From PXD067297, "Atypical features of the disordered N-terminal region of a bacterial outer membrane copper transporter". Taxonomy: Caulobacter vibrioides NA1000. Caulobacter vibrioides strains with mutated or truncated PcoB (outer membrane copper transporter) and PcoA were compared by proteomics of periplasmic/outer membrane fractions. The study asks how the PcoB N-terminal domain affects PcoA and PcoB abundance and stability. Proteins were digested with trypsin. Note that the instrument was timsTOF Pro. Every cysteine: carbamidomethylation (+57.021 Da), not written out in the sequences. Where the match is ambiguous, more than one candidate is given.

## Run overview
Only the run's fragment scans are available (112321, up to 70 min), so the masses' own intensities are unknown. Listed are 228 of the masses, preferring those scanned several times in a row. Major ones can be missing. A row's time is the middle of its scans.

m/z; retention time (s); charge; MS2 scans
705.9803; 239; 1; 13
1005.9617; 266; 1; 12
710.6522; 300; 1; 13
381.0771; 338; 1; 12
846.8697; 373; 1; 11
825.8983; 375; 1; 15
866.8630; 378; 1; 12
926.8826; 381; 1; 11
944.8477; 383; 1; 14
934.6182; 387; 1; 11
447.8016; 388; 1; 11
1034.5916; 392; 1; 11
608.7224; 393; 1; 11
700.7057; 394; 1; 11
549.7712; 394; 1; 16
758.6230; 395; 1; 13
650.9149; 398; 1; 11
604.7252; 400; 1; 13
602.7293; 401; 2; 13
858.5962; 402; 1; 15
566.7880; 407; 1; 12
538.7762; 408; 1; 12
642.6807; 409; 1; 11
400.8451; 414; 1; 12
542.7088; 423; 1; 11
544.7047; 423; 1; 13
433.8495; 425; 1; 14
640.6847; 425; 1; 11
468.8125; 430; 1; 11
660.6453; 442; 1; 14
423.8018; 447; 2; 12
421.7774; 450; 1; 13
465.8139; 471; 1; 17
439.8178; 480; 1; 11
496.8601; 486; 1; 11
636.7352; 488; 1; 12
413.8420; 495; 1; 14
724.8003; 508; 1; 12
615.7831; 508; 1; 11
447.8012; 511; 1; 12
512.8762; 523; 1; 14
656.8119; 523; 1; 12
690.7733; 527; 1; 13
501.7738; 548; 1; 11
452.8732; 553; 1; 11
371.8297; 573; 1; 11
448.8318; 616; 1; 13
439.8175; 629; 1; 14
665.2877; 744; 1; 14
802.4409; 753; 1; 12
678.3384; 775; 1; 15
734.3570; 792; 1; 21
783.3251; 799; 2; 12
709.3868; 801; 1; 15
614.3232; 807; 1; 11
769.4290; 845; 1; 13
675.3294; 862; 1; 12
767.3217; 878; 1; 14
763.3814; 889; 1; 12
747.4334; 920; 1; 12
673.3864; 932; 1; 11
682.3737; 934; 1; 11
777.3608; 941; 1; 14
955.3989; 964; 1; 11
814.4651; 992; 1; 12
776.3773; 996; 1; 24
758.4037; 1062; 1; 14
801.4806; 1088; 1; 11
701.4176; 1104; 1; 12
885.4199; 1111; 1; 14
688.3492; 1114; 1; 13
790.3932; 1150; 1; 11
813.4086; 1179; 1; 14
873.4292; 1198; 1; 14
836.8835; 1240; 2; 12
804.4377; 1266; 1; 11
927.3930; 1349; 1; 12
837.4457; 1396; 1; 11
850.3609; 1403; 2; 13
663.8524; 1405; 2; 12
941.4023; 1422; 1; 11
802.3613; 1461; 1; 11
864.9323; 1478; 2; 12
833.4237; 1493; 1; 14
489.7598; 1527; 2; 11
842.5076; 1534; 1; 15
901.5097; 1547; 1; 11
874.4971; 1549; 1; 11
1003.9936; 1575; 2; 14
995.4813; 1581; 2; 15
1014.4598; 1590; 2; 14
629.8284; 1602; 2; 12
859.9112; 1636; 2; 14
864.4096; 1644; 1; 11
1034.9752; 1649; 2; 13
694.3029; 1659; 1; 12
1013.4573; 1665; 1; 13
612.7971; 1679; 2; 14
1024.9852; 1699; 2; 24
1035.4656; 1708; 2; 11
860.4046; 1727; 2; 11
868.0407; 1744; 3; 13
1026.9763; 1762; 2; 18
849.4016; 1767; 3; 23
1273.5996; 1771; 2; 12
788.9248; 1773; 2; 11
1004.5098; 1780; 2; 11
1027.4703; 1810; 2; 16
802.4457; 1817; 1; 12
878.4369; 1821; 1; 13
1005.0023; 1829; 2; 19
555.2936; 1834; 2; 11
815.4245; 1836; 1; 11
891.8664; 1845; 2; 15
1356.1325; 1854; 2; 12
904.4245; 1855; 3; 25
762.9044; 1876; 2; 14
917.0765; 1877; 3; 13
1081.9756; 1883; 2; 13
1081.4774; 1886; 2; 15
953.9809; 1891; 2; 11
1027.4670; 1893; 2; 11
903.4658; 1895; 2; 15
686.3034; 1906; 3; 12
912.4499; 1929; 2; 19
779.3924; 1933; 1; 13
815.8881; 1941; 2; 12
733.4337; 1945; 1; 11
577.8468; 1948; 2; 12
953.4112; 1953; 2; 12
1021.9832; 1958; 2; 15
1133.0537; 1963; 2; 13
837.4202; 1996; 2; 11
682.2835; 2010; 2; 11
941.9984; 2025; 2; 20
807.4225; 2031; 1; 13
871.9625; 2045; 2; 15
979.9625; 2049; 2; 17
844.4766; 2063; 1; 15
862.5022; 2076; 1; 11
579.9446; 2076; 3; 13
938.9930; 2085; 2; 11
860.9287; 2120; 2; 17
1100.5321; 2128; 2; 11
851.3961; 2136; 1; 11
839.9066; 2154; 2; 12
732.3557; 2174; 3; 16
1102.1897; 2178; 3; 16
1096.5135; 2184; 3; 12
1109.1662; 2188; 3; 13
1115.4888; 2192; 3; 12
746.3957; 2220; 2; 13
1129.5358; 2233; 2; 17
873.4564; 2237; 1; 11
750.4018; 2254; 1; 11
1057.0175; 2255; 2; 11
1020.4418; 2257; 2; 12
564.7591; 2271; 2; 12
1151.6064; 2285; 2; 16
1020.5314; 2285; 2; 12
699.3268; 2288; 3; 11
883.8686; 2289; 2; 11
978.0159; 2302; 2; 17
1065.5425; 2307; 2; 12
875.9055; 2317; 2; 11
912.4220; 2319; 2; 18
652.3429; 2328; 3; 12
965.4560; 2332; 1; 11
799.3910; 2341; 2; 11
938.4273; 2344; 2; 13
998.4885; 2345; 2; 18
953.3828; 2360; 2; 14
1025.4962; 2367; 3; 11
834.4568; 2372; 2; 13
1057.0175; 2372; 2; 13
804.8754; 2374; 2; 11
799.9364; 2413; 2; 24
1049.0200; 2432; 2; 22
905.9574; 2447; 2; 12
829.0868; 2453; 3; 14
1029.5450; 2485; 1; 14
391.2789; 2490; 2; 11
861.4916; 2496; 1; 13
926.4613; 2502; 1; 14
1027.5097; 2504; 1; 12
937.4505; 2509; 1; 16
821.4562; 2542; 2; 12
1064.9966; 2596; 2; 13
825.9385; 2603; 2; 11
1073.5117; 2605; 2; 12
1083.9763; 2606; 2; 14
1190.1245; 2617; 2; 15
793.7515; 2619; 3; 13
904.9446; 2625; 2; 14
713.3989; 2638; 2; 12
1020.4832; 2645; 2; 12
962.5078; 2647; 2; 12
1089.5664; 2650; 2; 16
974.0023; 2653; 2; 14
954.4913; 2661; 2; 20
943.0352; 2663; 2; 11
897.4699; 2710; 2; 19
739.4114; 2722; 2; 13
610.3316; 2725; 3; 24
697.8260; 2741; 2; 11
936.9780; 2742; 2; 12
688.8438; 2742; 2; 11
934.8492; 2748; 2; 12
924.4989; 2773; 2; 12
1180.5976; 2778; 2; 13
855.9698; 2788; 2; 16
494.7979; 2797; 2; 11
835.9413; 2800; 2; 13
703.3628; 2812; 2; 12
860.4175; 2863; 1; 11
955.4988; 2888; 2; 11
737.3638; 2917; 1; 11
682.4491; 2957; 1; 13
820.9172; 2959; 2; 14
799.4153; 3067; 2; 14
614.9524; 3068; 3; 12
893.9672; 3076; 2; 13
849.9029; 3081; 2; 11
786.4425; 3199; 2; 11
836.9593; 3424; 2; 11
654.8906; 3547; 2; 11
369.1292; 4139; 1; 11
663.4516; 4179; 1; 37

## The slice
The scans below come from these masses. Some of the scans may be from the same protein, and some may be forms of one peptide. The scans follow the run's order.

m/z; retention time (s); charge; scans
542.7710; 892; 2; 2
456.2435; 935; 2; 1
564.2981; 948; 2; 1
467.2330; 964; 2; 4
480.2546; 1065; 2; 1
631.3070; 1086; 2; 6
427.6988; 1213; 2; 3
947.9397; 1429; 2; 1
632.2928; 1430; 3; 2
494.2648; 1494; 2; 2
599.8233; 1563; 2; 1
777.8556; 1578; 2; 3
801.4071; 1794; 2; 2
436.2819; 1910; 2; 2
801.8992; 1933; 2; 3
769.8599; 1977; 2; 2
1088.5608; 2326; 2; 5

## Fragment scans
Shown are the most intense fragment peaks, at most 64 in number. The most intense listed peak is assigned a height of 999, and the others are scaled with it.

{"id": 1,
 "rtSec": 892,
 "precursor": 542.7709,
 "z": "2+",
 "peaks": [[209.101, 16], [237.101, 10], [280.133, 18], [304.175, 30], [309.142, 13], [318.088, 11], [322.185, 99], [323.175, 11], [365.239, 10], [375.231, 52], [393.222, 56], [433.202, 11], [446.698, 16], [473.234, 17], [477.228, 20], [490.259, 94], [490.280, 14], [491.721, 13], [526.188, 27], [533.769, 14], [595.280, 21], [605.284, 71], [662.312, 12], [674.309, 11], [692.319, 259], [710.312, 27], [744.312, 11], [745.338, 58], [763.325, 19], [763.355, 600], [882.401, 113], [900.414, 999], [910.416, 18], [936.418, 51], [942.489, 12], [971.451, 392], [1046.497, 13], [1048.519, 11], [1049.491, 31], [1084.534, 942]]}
Candidate: IAHASDDLSR, 99%
Protein: Chemoreceptor McpA (mcpA, Q00986)
Interpreted peaks:
- 375.231: y3
- 490.259: y4
- 605.284: y5
- 692.319: y6
- 763.355: y7
- 900.414: y8
- 971.451: y9
- 322.185: b3
- 393.222: b4
- 595.280: b6
- 710.312: b7
- 910.416: b9
- 473.234: y4-NH3
- 674.309: y6-H2O
- 745.338: y7-H2O
- 882.401: y8-H2O
- 477.228: y9-H2O(2+)
- 304.175: b3-H2O
- 533.769: p-H2O(2+)
- 1084.534: p
- 209.101: AH internal

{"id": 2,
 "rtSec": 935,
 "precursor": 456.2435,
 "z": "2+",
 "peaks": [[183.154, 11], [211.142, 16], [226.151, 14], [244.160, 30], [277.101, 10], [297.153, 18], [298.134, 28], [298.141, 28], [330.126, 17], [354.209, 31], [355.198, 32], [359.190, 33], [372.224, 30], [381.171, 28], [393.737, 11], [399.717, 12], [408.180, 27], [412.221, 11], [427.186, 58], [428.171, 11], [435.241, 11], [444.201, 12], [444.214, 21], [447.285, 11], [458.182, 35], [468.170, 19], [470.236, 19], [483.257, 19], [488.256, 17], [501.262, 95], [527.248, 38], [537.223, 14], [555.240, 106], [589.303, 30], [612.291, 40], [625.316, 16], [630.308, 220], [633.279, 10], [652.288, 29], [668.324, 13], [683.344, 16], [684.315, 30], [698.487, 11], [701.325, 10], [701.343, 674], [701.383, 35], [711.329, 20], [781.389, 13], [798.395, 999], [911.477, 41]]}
Candidate: LPAEEQPK, 99%
Protein: Chemoreceptor McpA (mcpA, Q00986)
Interpreted peaks:
- 372.224: y3
- 501.262: y4
- 630.308: y5
- 701.343: y6
- 798.395: y7
- 211.142: b2
- 668.324: b6
- 354.209: y3-H2O
- 355.198: y3-NH3
- 483.257: y4-H2O
- 612.291: y5-H2O
- 683.344: y6-H2O
- 684.315: y6-NH3
- 911.477: p
- 330.126: AEE internal
- 555.240: PAEEQ internal
- 652.288: PAEEQP internal

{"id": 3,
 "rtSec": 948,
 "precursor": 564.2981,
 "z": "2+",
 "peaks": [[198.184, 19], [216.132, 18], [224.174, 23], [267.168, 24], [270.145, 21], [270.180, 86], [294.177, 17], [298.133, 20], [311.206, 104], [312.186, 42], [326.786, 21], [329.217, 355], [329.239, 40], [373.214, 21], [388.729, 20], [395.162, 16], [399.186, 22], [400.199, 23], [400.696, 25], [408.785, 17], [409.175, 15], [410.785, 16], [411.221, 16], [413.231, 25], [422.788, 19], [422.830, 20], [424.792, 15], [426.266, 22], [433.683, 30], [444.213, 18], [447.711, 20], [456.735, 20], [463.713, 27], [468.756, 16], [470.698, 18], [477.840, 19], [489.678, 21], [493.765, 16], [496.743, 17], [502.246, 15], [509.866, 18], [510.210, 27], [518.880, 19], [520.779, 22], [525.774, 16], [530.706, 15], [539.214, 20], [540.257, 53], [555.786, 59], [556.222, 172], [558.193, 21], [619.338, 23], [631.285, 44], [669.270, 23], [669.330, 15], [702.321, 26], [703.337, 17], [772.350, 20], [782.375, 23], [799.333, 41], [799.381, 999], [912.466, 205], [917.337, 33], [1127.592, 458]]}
Candidate: SKLPAEEQ(+0.98)PK, 95%
Protein: Chemoreceptor McpA (mcpA, Q00986)
Interpreted peaks:
- 373.214: y3
- 502.246: y4
- 631.285: y5
- 702.321: y6
- 799.381: y7
- 400.199: y7(2+)
- 912.466: y8
- 456.735: y8(2+)
- 520.779: y9(2+)
- 216.132: b2
- 329.217: b3
- 426.266: b4
- 311.206: b3-H2O
- 312.186: b3-NH3
- 555.786: p-NH3(2+)
- 1127.592: p
- 411.221: LPAE internal
- 556.222: PAEEQ(+0.98) internal

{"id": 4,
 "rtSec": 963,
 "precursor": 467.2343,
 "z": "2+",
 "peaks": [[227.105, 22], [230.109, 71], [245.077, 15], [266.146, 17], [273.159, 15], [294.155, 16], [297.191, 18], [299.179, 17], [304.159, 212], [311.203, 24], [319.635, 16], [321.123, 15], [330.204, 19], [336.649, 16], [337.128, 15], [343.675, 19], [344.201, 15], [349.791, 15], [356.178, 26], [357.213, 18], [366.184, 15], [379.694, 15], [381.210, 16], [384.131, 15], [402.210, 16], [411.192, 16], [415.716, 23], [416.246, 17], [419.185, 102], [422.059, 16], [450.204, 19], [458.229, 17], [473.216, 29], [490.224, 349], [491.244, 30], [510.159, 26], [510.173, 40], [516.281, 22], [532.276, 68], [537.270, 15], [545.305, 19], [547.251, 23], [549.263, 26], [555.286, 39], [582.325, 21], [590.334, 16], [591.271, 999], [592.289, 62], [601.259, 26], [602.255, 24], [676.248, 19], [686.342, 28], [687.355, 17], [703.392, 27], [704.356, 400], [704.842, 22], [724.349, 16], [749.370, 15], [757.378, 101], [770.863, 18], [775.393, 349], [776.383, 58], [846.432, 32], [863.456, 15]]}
Candidate: SAALTADER, 99%
Protein: Chemoreceptor McpA (mcpA, Q00986)
Interpreted peaks:
- 304.159: y2
- 419.185: y3
- 490.224: y4
- 591.271: y5
- 704.356: y6
- 775.393: y7
- 846.432: y8
- 230.109: b3
- 686.342: y6-H2O
- 343.675: y6-H2O(2+)
- 757.378: y7-H2O
- 379.694: y7-NH3(2+)
- 458.229: p-H2O(2+)
- 245.077: DE internal
- 357.213: AALT internal

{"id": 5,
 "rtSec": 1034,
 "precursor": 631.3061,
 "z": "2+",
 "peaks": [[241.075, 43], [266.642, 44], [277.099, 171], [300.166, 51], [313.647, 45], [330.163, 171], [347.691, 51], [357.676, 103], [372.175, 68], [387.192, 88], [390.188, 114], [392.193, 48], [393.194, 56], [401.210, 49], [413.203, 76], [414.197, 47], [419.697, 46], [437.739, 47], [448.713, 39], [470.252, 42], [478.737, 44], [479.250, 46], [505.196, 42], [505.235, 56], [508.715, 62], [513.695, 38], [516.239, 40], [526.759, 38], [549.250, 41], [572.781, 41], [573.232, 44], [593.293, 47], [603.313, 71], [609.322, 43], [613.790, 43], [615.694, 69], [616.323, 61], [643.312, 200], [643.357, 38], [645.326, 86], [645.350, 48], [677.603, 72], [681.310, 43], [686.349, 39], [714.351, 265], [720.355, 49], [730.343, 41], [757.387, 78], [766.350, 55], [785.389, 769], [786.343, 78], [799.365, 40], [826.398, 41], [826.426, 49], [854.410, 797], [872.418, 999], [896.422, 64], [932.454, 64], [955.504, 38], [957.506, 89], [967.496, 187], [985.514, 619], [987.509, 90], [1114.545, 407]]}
Candidate: RTEQQAASLEE, 98%
Protein: Chemoreceptor McpA (mcpA, Q00986)
Interpreted peaks:
- 277.099: y2
- 390.188: y3
- 387.192: b3
- 643.312: b5
- 714.351: b6
- 357.676: b6(2+)
- 785.389: b7
- 393.194: b7(2+)
- 872.418: b8
- 985.514: b9
- 1114.545: b10
- 372.175: y3-H2O
- 313.647: b5-NH3(2+)
- 854.410: b8-H2O
- 967.496: b9-H2O
- 757.387: a7
- 957.506: a9
- 330.163: SLE internal

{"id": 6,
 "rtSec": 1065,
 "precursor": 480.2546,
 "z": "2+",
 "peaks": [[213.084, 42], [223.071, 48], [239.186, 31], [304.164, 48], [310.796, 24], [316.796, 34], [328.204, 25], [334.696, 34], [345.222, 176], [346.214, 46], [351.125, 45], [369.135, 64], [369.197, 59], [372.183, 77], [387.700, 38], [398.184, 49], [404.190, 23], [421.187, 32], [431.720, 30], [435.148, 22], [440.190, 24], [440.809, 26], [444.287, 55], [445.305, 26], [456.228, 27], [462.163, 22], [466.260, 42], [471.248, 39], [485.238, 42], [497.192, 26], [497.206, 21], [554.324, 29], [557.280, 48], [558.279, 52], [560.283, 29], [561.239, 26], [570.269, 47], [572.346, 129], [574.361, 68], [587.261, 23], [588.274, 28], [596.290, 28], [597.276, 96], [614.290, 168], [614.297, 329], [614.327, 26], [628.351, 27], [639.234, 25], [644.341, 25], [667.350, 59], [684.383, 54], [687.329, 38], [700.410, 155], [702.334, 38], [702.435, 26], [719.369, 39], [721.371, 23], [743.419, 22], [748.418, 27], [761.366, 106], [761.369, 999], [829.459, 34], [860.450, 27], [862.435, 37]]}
Candidate: VVFGTSGHR, 99%
Protein: Phosphoglucomutase (CCNA_00083, A0A0H3C2P3)
Interpreted peaks:
- 369.197: y3
- 456.228: y4
- 557.280: y5
- 614.297: y6
- 761.369: y7
- 860.450: y8
- 346.214: b3
- 596.290: y6-H2O
- 597.276: y6-NH3
- 372.183: y7-H2O(2+)
- 328.204: b3-H2O
- 471.248: p-H2O(2+)
- 304.164: VFG internal

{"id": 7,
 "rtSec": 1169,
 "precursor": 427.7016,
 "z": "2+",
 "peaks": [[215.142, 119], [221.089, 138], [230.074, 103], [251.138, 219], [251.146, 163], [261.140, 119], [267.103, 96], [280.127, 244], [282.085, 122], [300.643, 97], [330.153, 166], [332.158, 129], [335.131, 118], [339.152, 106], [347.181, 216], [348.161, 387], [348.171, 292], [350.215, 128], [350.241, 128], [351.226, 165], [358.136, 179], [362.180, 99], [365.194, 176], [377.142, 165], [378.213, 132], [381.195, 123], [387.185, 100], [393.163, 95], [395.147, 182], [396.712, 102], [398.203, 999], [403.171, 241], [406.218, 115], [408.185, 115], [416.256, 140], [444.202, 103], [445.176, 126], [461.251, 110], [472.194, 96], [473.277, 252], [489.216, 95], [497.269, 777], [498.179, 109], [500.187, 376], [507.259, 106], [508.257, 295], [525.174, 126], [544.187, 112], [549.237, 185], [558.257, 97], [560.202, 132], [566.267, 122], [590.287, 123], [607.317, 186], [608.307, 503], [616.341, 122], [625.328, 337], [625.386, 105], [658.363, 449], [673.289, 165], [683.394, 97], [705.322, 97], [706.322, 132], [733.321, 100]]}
Candidate: DNQVHLE, 90%
Protein: Chemoreceptor McpA (mcpA, Q00986)
Interpreted peaks:
- 261.140: y2
- 398.203: y3
- 497.269: y4
- 625.328: y5
- 230.074: b2
- 358.136: b3
- 607.317: y5-H2O
- 608.307: y5-NH3
- 350.215: VHL internal
- 365.194: QVH internal

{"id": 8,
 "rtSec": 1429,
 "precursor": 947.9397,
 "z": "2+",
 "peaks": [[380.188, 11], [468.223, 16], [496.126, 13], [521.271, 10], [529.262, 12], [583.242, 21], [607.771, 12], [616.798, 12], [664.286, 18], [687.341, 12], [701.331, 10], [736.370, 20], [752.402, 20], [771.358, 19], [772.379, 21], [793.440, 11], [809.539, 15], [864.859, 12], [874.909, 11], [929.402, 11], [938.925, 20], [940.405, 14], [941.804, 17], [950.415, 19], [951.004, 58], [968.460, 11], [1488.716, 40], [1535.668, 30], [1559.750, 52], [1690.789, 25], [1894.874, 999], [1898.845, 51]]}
Candidate: GEATHSGQVVHQAVSAMGE, 85%
Protein: Chemoreceptor McpA (mcpA, Q00986)
Interpreted peaks:
- 664.286: y7
- 929.402: y9
- 583.242: b6
- 701.331: b14(2+)
- 1488.716: b15
- 1559.750: b16
- 1690.789: b17
- 607.771: b12-NH3(2+)
- 771.358: b16-H2O(2+)
- 938.925: p-H2O(2+)

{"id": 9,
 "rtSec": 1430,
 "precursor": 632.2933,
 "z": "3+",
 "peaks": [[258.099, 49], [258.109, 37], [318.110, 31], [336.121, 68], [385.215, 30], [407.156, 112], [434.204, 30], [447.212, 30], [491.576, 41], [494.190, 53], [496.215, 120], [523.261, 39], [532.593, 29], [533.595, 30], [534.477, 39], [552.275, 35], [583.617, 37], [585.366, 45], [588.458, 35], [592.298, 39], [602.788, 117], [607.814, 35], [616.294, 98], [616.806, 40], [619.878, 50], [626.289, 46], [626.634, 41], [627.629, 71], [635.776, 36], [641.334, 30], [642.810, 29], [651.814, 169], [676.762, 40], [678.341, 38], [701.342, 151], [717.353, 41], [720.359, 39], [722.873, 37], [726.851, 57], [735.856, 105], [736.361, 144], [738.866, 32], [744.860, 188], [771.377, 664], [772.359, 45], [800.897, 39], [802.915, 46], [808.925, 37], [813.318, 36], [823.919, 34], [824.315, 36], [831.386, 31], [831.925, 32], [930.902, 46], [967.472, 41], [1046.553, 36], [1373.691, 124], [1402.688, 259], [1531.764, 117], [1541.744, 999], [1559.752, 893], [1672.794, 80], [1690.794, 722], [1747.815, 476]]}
Same neutral mass as scan 8, in a different charge state and at about the same time. Shared peaks include that scan's b14(2+), b16 and b17.
Candidate: GEATHSGQVVHQAVSAMGE, 99%
Protein: Chemoreceptor McpA (mcpA, Q00986)
Interpreted peaks:
- 336.121: y3
- 407.156: y4
- 494.190: y5
- 258.109: b3
- 496.215: b5
- 434.204: b9(2+)
- 616.294: b12(2+)
- 651.814: b13(2+)
- 701.342: b14(2+)
- 744.860: b15(2+)
- 1559.752: b16
- 1690.794: b17
- 1747.815: b18
- 318.110: y3-H2O
- 642.810: b13-H2O(2+)
- 735.856: b15-H2O(2+)
- 1541.744: b16-H2O
- 771.377: b16-H2O(2+)
- 1672.794: b17-H2O
- 1531.764: a16
- 626.289: p-H2O(3+)
- 736.361: b15-H2O(2+) isotope

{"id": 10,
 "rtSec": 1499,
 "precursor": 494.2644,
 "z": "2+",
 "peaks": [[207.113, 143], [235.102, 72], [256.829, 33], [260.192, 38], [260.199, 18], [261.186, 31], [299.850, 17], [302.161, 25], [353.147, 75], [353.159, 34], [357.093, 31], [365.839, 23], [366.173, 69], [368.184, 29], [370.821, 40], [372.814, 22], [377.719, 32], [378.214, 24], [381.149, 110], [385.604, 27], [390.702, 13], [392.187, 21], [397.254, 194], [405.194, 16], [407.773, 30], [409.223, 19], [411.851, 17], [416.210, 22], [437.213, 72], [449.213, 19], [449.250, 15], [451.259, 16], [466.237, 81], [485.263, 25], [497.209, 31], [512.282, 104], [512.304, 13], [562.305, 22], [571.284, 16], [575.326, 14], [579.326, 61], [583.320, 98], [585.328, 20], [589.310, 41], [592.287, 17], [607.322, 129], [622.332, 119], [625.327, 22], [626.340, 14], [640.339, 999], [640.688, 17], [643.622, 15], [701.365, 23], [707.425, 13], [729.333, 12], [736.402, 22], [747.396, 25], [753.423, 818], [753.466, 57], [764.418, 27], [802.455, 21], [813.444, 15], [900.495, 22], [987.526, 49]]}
Candidate: SFLGADHLK, 99%
Protein: Phosphoglucomutase (CCNA_00083, A0A0H3C2P3)
Interpreted peaks:
- 260.199: y2
- 397.254: y3
- 512.282: y4
- 583.320: y5
- 640.339: y6
- 753.423: y7
- 900.495: y8
- 622.332: y6-H2O
- 736.402: y7-NH3
- 207.113: a2
- 485.263: p-H2O(2+)
- 987.526: p
- 381.149: GADH internal
- 437.213: ADHL internal

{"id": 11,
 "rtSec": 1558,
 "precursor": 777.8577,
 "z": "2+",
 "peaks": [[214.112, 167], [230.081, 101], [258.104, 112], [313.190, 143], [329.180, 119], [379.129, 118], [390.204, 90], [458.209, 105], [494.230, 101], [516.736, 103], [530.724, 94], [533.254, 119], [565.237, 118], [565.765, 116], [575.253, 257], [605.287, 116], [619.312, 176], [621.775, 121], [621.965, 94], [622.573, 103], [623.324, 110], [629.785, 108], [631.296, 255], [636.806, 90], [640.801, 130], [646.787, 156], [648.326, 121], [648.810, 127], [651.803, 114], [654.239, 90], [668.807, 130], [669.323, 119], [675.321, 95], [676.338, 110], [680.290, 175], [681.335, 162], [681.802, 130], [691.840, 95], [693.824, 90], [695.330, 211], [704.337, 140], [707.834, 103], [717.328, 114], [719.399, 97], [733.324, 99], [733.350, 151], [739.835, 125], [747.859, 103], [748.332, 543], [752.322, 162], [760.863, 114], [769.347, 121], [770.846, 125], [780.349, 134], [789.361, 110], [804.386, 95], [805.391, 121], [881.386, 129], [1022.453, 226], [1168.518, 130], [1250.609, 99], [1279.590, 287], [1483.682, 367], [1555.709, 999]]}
Candidate: LKDDFNAAM(+15.99)GSLQE, 99%
Protein: Chemoreceptor McpA (mcpA, Q00986)
Interpreted peaks:
- 533.254: y5
- 680.290: y6
- 619.312: b5
- 733.350: b6
- 804.386: b7
- 1022.453: b9
- 1279.590: b12
- 704.337: b13(2+)
- 258.104: y2-H2O
- 733.324: y7-H2O
- 575.253: b11-NH3(2+)
- 631.296: b12-H2O(2+)
- 695.330: b13-H2O(2+)
- 769.347: p-NH3(2+)
- 329.180: SLQ internal

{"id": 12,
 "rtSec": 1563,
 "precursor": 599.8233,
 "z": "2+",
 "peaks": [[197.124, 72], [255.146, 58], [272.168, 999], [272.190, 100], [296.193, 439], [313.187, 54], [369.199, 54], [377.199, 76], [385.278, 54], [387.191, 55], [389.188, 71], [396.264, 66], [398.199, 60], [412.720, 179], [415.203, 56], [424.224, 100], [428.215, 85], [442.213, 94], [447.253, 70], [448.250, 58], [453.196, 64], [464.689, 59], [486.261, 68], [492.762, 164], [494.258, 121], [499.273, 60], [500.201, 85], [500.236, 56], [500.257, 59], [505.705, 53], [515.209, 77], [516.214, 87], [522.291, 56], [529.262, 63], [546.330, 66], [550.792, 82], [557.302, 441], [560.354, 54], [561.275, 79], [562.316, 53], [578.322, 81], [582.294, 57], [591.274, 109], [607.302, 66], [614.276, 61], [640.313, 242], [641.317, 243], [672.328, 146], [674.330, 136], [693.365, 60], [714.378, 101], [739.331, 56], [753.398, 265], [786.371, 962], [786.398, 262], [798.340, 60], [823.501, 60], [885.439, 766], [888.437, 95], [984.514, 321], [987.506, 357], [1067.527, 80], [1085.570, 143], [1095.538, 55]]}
Candidate: LTVVNDAVDPR, 99%
Protein: Phosphoglucomutase (CCNA_00083, A0A0H3C2P3)
Interpreted peaks:
- 272.168: y2
- 387.191: y3
- 486.261: y4
- 557.302: y5
- 672.328: y6
- 786.371: y7
- 885.439: y8
- 984.514: y9
- 492.762: y9(2+)
- 1085.570: y10
- 255.146: y2-NH3
- 1067.527: y10-H2O
- 296.193: b3-H2O
- 313.187: VVN internal
- 428.215: VVND internal

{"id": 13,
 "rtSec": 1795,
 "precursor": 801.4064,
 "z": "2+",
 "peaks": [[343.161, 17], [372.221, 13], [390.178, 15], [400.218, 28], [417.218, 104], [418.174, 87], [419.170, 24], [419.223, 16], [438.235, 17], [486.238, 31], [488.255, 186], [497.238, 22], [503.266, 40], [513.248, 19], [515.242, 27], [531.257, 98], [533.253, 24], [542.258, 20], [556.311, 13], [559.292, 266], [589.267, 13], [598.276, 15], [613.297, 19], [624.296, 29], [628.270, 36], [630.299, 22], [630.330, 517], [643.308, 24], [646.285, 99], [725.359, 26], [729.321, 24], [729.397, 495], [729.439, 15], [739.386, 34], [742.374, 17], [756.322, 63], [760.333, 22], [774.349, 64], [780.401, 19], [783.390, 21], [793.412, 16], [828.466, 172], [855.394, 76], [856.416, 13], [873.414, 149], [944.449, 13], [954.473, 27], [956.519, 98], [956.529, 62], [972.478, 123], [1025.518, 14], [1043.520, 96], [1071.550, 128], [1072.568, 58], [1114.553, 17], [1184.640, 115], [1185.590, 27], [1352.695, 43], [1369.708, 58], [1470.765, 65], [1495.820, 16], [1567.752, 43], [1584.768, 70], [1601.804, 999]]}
Candidate: MTGQLDQVVAAANQR, 99%
Protein: Chemoreceptor McpA (mcpA, Q00986)
Interpreted peaks:
- 417.218: y3
- 488.255: y4
- 559.292: y5
- 630.330: y6
- 729.397: y7
- 828.466: y8
- 956.529: y9
- 1071.550: y10
- 1184.640: y11
- 1369.708: y13
- 1470.765: y14
- 418.174: b4
- 531.257: b5
- 646.285: b6
- 774.349: b7
- 873.414: b8
- 972.478: b9
- 1043.520: b10
- 1114.553: b11
- 1185.590: b12
- 613.297: y6-NH3
- 1352.695: y13-NH3
- 513.248: b5-H2O
- 628.270: b6-H2O
- 855.394: b8-H2O
- 954.473: b9-H2O
- 390.178: a4
- 503.266: a5
- 1601.804: p
- 343.161: DQV internal
- 400.218: TGQL internal

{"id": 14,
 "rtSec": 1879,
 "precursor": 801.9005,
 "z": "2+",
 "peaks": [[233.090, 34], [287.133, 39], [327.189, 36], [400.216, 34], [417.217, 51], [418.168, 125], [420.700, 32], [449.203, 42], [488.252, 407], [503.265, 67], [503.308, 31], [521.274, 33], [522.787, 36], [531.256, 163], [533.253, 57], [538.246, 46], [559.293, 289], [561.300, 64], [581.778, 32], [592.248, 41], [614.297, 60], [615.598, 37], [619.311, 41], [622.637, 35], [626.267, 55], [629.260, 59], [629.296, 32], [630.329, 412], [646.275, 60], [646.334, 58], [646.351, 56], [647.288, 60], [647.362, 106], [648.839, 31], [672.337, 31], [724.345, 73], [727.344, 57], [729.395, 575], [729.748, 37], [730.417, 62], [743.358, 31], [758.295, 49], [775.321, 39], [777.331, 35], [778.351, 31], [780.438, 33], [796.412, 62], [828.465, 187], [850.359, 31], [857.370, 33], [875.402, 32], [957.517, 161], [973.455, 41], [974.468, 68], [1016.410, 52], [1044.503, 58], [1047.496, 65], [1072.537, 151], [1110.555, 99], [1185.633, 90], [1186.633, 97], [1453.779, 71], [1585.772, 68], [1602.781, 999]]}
Relative to scan 13, the neutral mass is about 0.99 Da heavier. Recurring here: scan 13's b5, b6, y3, y4, y5, y6, y7 and y8. Shifted by that mass: that scan's b7 to 775.321, b9 to 973.455, b10 to 1044.503, y9 to 957.517, y10 to 1072.537.
Candidate: MTGQLDQ(+0.98)VVAAANQR, 99%
Protein: Chemoreceptor McpA (mcpA, Q00986)
Interpreted peaks:
- 417.217: y3
- 488.252: y4
- 559.293: y5
- 630.329: y6
- 729.395: y7
- 828.465: y8
- 957.517: y9
- 1072.537: y10
- 1185.633: y11
- 233.090: b2
- 418.168: b4
- 531.256: b5
- 646.275: b6
- 775.321: b7
- 973.455: b9
- 1044.503: b10
- 648.839: y12-NH3(2+)
- 629.260: b6-NH3
- 758.295: b7-NH3
- 857.370: b8-NH3
- 503.265: a5
- 1602.781: p
- 287.133: TGQ internal
- 400.216: TGQL internal
- 1186.633: y11 isotope

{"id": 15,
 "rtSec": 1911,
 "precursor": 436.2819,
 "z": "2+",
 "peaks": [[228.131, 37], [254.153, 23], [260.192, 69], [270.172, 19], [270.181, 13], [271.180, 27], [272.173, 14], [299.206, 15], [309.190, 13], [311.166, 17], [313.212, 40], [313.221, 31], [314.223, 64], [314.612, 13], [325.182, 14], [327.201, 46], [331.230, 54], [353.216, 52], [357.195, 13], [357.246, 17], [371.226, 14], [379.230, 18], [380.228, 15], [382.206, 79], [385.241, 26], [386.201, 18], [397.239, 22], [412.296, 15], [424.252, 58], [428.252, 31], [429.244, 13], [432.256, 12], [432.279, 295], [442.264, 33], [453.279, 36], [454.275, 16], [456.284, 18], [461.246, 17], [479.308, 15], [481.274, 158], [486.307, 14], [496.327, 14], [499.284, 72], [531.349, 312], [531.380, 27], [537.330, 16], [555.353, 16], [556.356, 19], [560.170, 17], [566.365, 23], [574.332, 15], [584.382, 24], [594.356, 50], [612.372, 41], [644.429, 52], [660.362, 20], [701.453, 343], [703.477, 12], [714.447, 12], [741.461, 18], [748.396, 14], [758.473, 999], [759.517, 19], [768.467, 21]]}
Candidate: LGGIVTALK, 99%
Protein: Chemoreceptor McpA (mcpA, Q00986)
Interpreted peaks:
- 260.192: y2
- 331.230: y3
- 432.279: y4
- 531.349: y5
- 644.429: y6
- 701.453: y7
- 758.473: y8
- 228.131: b3
- 612.372: b7
- 313.221: y3-H2O
- 741.461: y8-NH3
- 371.226: y8-NH3(2+)
- 594.356: b7-H2O
- 270.181: GIV internal
- 327.201: GGIV internal
- 385.241: IVTA internal

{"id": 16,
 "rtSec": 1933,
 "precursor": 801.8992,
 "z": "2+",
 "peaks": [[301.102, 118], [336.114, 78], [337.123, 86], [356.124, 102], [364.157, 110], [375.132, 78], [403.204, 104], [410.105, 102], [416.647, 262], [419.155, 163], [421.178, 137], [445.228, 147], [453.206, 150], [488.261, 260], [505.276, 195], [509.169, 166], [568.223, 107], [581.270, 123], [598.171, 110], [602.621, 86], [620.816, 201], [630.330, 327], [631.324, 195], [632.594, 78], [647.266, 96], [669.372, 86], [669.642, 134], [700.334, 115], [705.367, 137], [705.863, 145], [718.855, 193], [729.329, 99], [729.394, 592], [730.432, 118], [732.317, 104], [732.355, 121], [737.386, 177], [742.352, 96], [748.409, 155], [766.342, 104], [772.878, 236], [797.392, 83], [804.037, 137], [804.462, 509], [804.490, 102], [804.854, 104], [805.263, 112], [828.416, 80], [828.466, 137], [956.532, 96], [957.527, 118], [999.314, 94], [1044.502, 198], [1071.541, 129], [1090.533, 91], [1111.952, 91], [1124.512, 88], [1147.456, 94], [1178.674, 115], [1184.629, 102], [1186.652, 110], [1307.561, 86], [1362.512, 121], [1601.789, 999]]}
The same precursor as scan 14. A modification may sit on another residue here, which would move the fragments between the two sites. Recurring here: scan 14's b10, y4, y6, y7 and y8.
Candidate: MTGQ(+0.98)LDQVVAAANQR, 95%
Protein: Chemoreceptor McpA (mcpA, Q00986)
Interpreted peaks:
- 488.261: y4
- 630.330: y6
- 729.394: y7
- 828.466: y8
- 956.532: y9
- 1071.541: y10
- 1184.629: y11
- 419.155: b4
- 647.266: b6
- 1044.502: b10

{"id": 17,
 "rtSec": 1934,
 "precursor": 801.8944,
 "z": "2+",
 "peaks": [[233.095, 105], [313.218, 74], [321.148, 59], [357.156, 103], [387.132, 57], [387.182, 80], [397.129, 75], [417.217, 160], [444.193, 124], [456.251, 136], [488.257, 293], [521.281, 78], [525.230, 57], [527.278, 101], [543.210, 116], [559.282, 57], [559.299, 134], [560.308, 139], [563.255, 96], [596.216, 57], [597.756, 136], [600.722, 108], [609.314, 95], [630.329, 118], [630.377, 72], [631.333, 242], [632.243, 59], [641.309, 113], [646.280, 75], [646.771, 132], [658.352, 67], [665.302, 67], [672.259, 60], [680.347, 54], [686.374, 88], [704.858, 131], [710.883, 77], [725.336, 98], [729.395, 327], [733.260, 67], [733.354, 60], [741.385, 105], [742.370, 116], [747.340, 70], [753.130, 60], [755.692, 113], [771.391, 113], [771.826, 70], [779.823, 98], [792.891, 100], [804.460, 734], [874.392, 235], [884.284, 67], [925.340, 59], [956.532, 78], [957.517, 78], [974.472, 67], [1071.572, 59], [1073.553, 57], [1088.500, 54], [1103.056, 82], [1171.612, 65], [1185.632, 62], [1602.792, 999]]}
The same precursor as scan 16 and at about the same time. A modification may sit on another residue here, which would move the fragments between the two sites. Recurring here: that scan's y4, y6 and y7.
Candidate: MTGQLDQ(+0.98)VVAAANQR, 90% or MTGQ(+0.98)LDQVVAAANQR, 5%
Protein: Chemoreceptor McpA (mcpA, Q00986)
Interpreted peaks (first sequence):
- 417.217: y3
- 488.257: y4
- 559.299: y5
- 630.329: y6
- 729.395: y7
- 957.517: y9
- 1185.632: y11
- 233.095: b2
- 646.280: b6
- 874.392: b8
- 792.891: p-H2O(2+)
- 1602.792: p

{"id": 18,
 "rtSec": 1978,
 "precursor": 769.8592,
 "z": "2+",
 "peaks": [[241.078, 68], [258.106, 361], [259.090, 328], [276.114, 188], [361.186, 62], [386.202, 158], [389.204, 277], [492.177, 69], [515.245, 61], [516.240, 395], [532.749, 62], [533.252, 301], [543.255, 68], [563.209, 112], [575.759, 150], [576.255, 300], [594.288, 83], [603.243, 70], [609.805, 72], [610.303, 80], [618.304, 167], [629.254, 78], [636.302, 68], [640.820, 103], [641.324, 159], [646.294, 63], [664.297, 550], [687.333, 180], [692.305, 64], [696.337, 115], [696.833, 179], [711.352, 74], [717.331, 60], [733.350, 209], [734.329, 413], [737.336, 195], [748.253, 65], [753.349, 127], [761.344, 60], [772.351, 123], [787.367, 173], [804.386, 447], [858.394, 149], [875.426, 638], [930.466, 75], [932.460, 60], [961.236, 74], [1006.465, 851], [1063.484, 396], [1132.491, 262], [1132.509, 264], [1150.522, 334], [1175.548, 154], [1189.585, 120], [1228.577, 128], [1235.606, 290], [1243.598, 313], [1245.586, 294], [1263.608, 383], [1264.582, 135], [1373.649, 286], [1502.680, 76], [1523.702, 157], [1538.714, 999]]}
Compared with scan 11, this peptide measures about 16.00 Da lighter. Shared peaks include that scan's b6, b7 and y5. Moved by the same mass, divided by the ion's charge: scan 11's b9 to 1006.465, b12 to 1263.608, b13(2+) to 696.337, y6 to 664.297.
Candidate: LKDDFNAAMGSLQE, 99%
Protein: Chemoreceptor McpA (mcpA, Q00986)
Interpreted peaks:
- 276.114: y2
- 389.204: y3
- 533.252: y5
- 664.297: y6
- 733.350: b6
- 804.386: b7
- 875.426: b8
- 1006.465: b9
- 1063.484: b10
- 1150.522: b11
- 575.759: b11(2+)
- 1263.608: b12
- 696.337: b13(2+)
- 258.106: y2-H2O
- 259.090: y2-NH3
- 515.245: y5-H2O
- 516.240: y5-NH3
- 646.294: y6-H2O
- 717.331: y7-H2O
- 787.367: b7-NH3
- 858.394: b8-NH3
- 1132.509: b11-H2O
- 1245.586: b12-H2O
- 1373.649: b13-H2O
- 687.333: b13-H2O(2+)
- 1235.606: a12
- 761.344: p-NH3(2+)
- 1538.714: p
- 386.202: GSLQ internal
- 696.833: b13(2+) isotope

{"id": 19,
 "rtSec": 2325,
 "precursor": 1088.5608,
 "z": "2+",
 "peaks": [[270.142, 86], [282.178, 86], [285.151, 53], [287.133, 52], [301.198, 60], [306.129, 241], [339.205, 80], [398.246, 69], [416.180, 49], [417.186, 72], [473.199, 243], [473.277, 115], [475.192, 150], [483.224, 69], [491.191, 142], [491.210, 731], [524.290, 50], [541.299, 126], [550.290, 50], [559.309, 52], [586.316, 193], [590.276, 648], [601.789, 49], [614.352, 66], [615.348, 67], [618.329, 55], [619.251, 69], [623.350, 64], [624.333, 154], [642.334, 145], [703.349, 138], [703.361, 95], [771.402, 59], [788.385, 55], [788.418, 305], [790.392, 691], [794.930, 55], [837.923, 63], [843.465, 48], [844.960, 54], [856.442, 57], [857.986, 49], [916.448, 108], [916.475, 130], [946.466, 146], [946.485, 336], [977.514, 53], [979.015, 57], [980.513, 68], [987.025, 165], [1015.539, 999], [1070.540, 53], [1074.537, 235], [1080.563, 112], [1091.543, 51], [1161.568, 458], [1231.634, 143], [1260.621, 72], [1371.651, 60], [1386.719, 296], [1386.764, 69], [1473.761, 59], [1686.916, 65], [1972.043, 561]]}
Candidate: ALISSSTQQVSQGVSLVGQTGE, 99%
Protein: Chemoreceptor McpA (mcpA, Q00986)
Interpreted peaks:
- 306.129: y3
- 491.210: y5
- 590.276: y6
- 703.361: y7
- 790.392: y8
- 946.485: y10
- 1074.537: y11
- 1161.568: y12
- 559.309: b6
- 788.418: b8
- 916.475: b9
- 1015.539: b10
- 1386.719: b14
- 1473.761: b15
- 1972.043: b20
- 416.180: y4-H2O
- 473.199: y5-H2O
- 541.299: b6-H2O
- 287.133: GQT internal

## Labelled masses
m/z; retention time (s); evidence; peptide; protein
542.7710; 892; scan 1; IAHASDDLSR; mcpA
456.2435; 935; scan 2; LPAEEQPK; mcpA
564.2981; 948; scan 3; SKLPAEEQ(+0.98)PK; mcpA
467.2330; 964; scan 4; SAALTADER; mcpA
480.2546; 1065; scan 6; VVFGTSGHR; Phosphoglucomutase (A0A0H3C2P3)
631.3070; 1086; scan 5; RTEQQAASLEE; mcpA
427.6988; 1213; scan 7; DNQVHLE; mcpA
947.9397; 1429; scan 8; GEATHSGQVVHQAVSAMGE; mcpA
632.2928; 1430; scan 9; GEATHSGQVVHQAVSAMGE; mcpA
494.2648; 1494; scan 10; SFLGADHLK; Phosphoglucomutase (A0A0H3C2P3)
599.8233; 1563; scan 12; LTVVNDAVDPR; Phosphoglucomutase (A0A0H3C2P3)
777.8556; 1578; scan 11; LKDDFNAAM(+15.99)GSLQE; mcpA
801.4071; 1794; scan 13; MTGQLDQVVAAANQR; mcpA
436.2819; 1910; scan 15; LGGIVTALK; mcpA
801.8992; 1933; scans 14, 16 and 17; MTGQLDQ(+0.98)VVAAANQR; mcpA
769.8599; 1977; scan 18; LKDDFNAAMGSLQE; mcpA
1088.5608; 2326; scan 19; ALISSSTQQVSQGVSLVGQTGE; mcpA

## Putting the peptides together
- Scans 1, 2, 3, 4, 5, 7, 8, 9, 11, 13, 14, 15, 16, 17, 18 and 19: 11 peptides of Chemoreceptor McpA (mcpA, Q00986). These scans cover residues 111-120, 163-177, 250-258, 262-268, 277-285, 333-346, 365-385, 416-434 and 500-521 of its 657 residues.
- Scans 6, 10 and 12: 3 peptides of Phosphoglucomutase (CCNA_00083, A0A0H3C2P3). These scans cover residues 39-47, 252-262 and 522-530 of its 546 residues.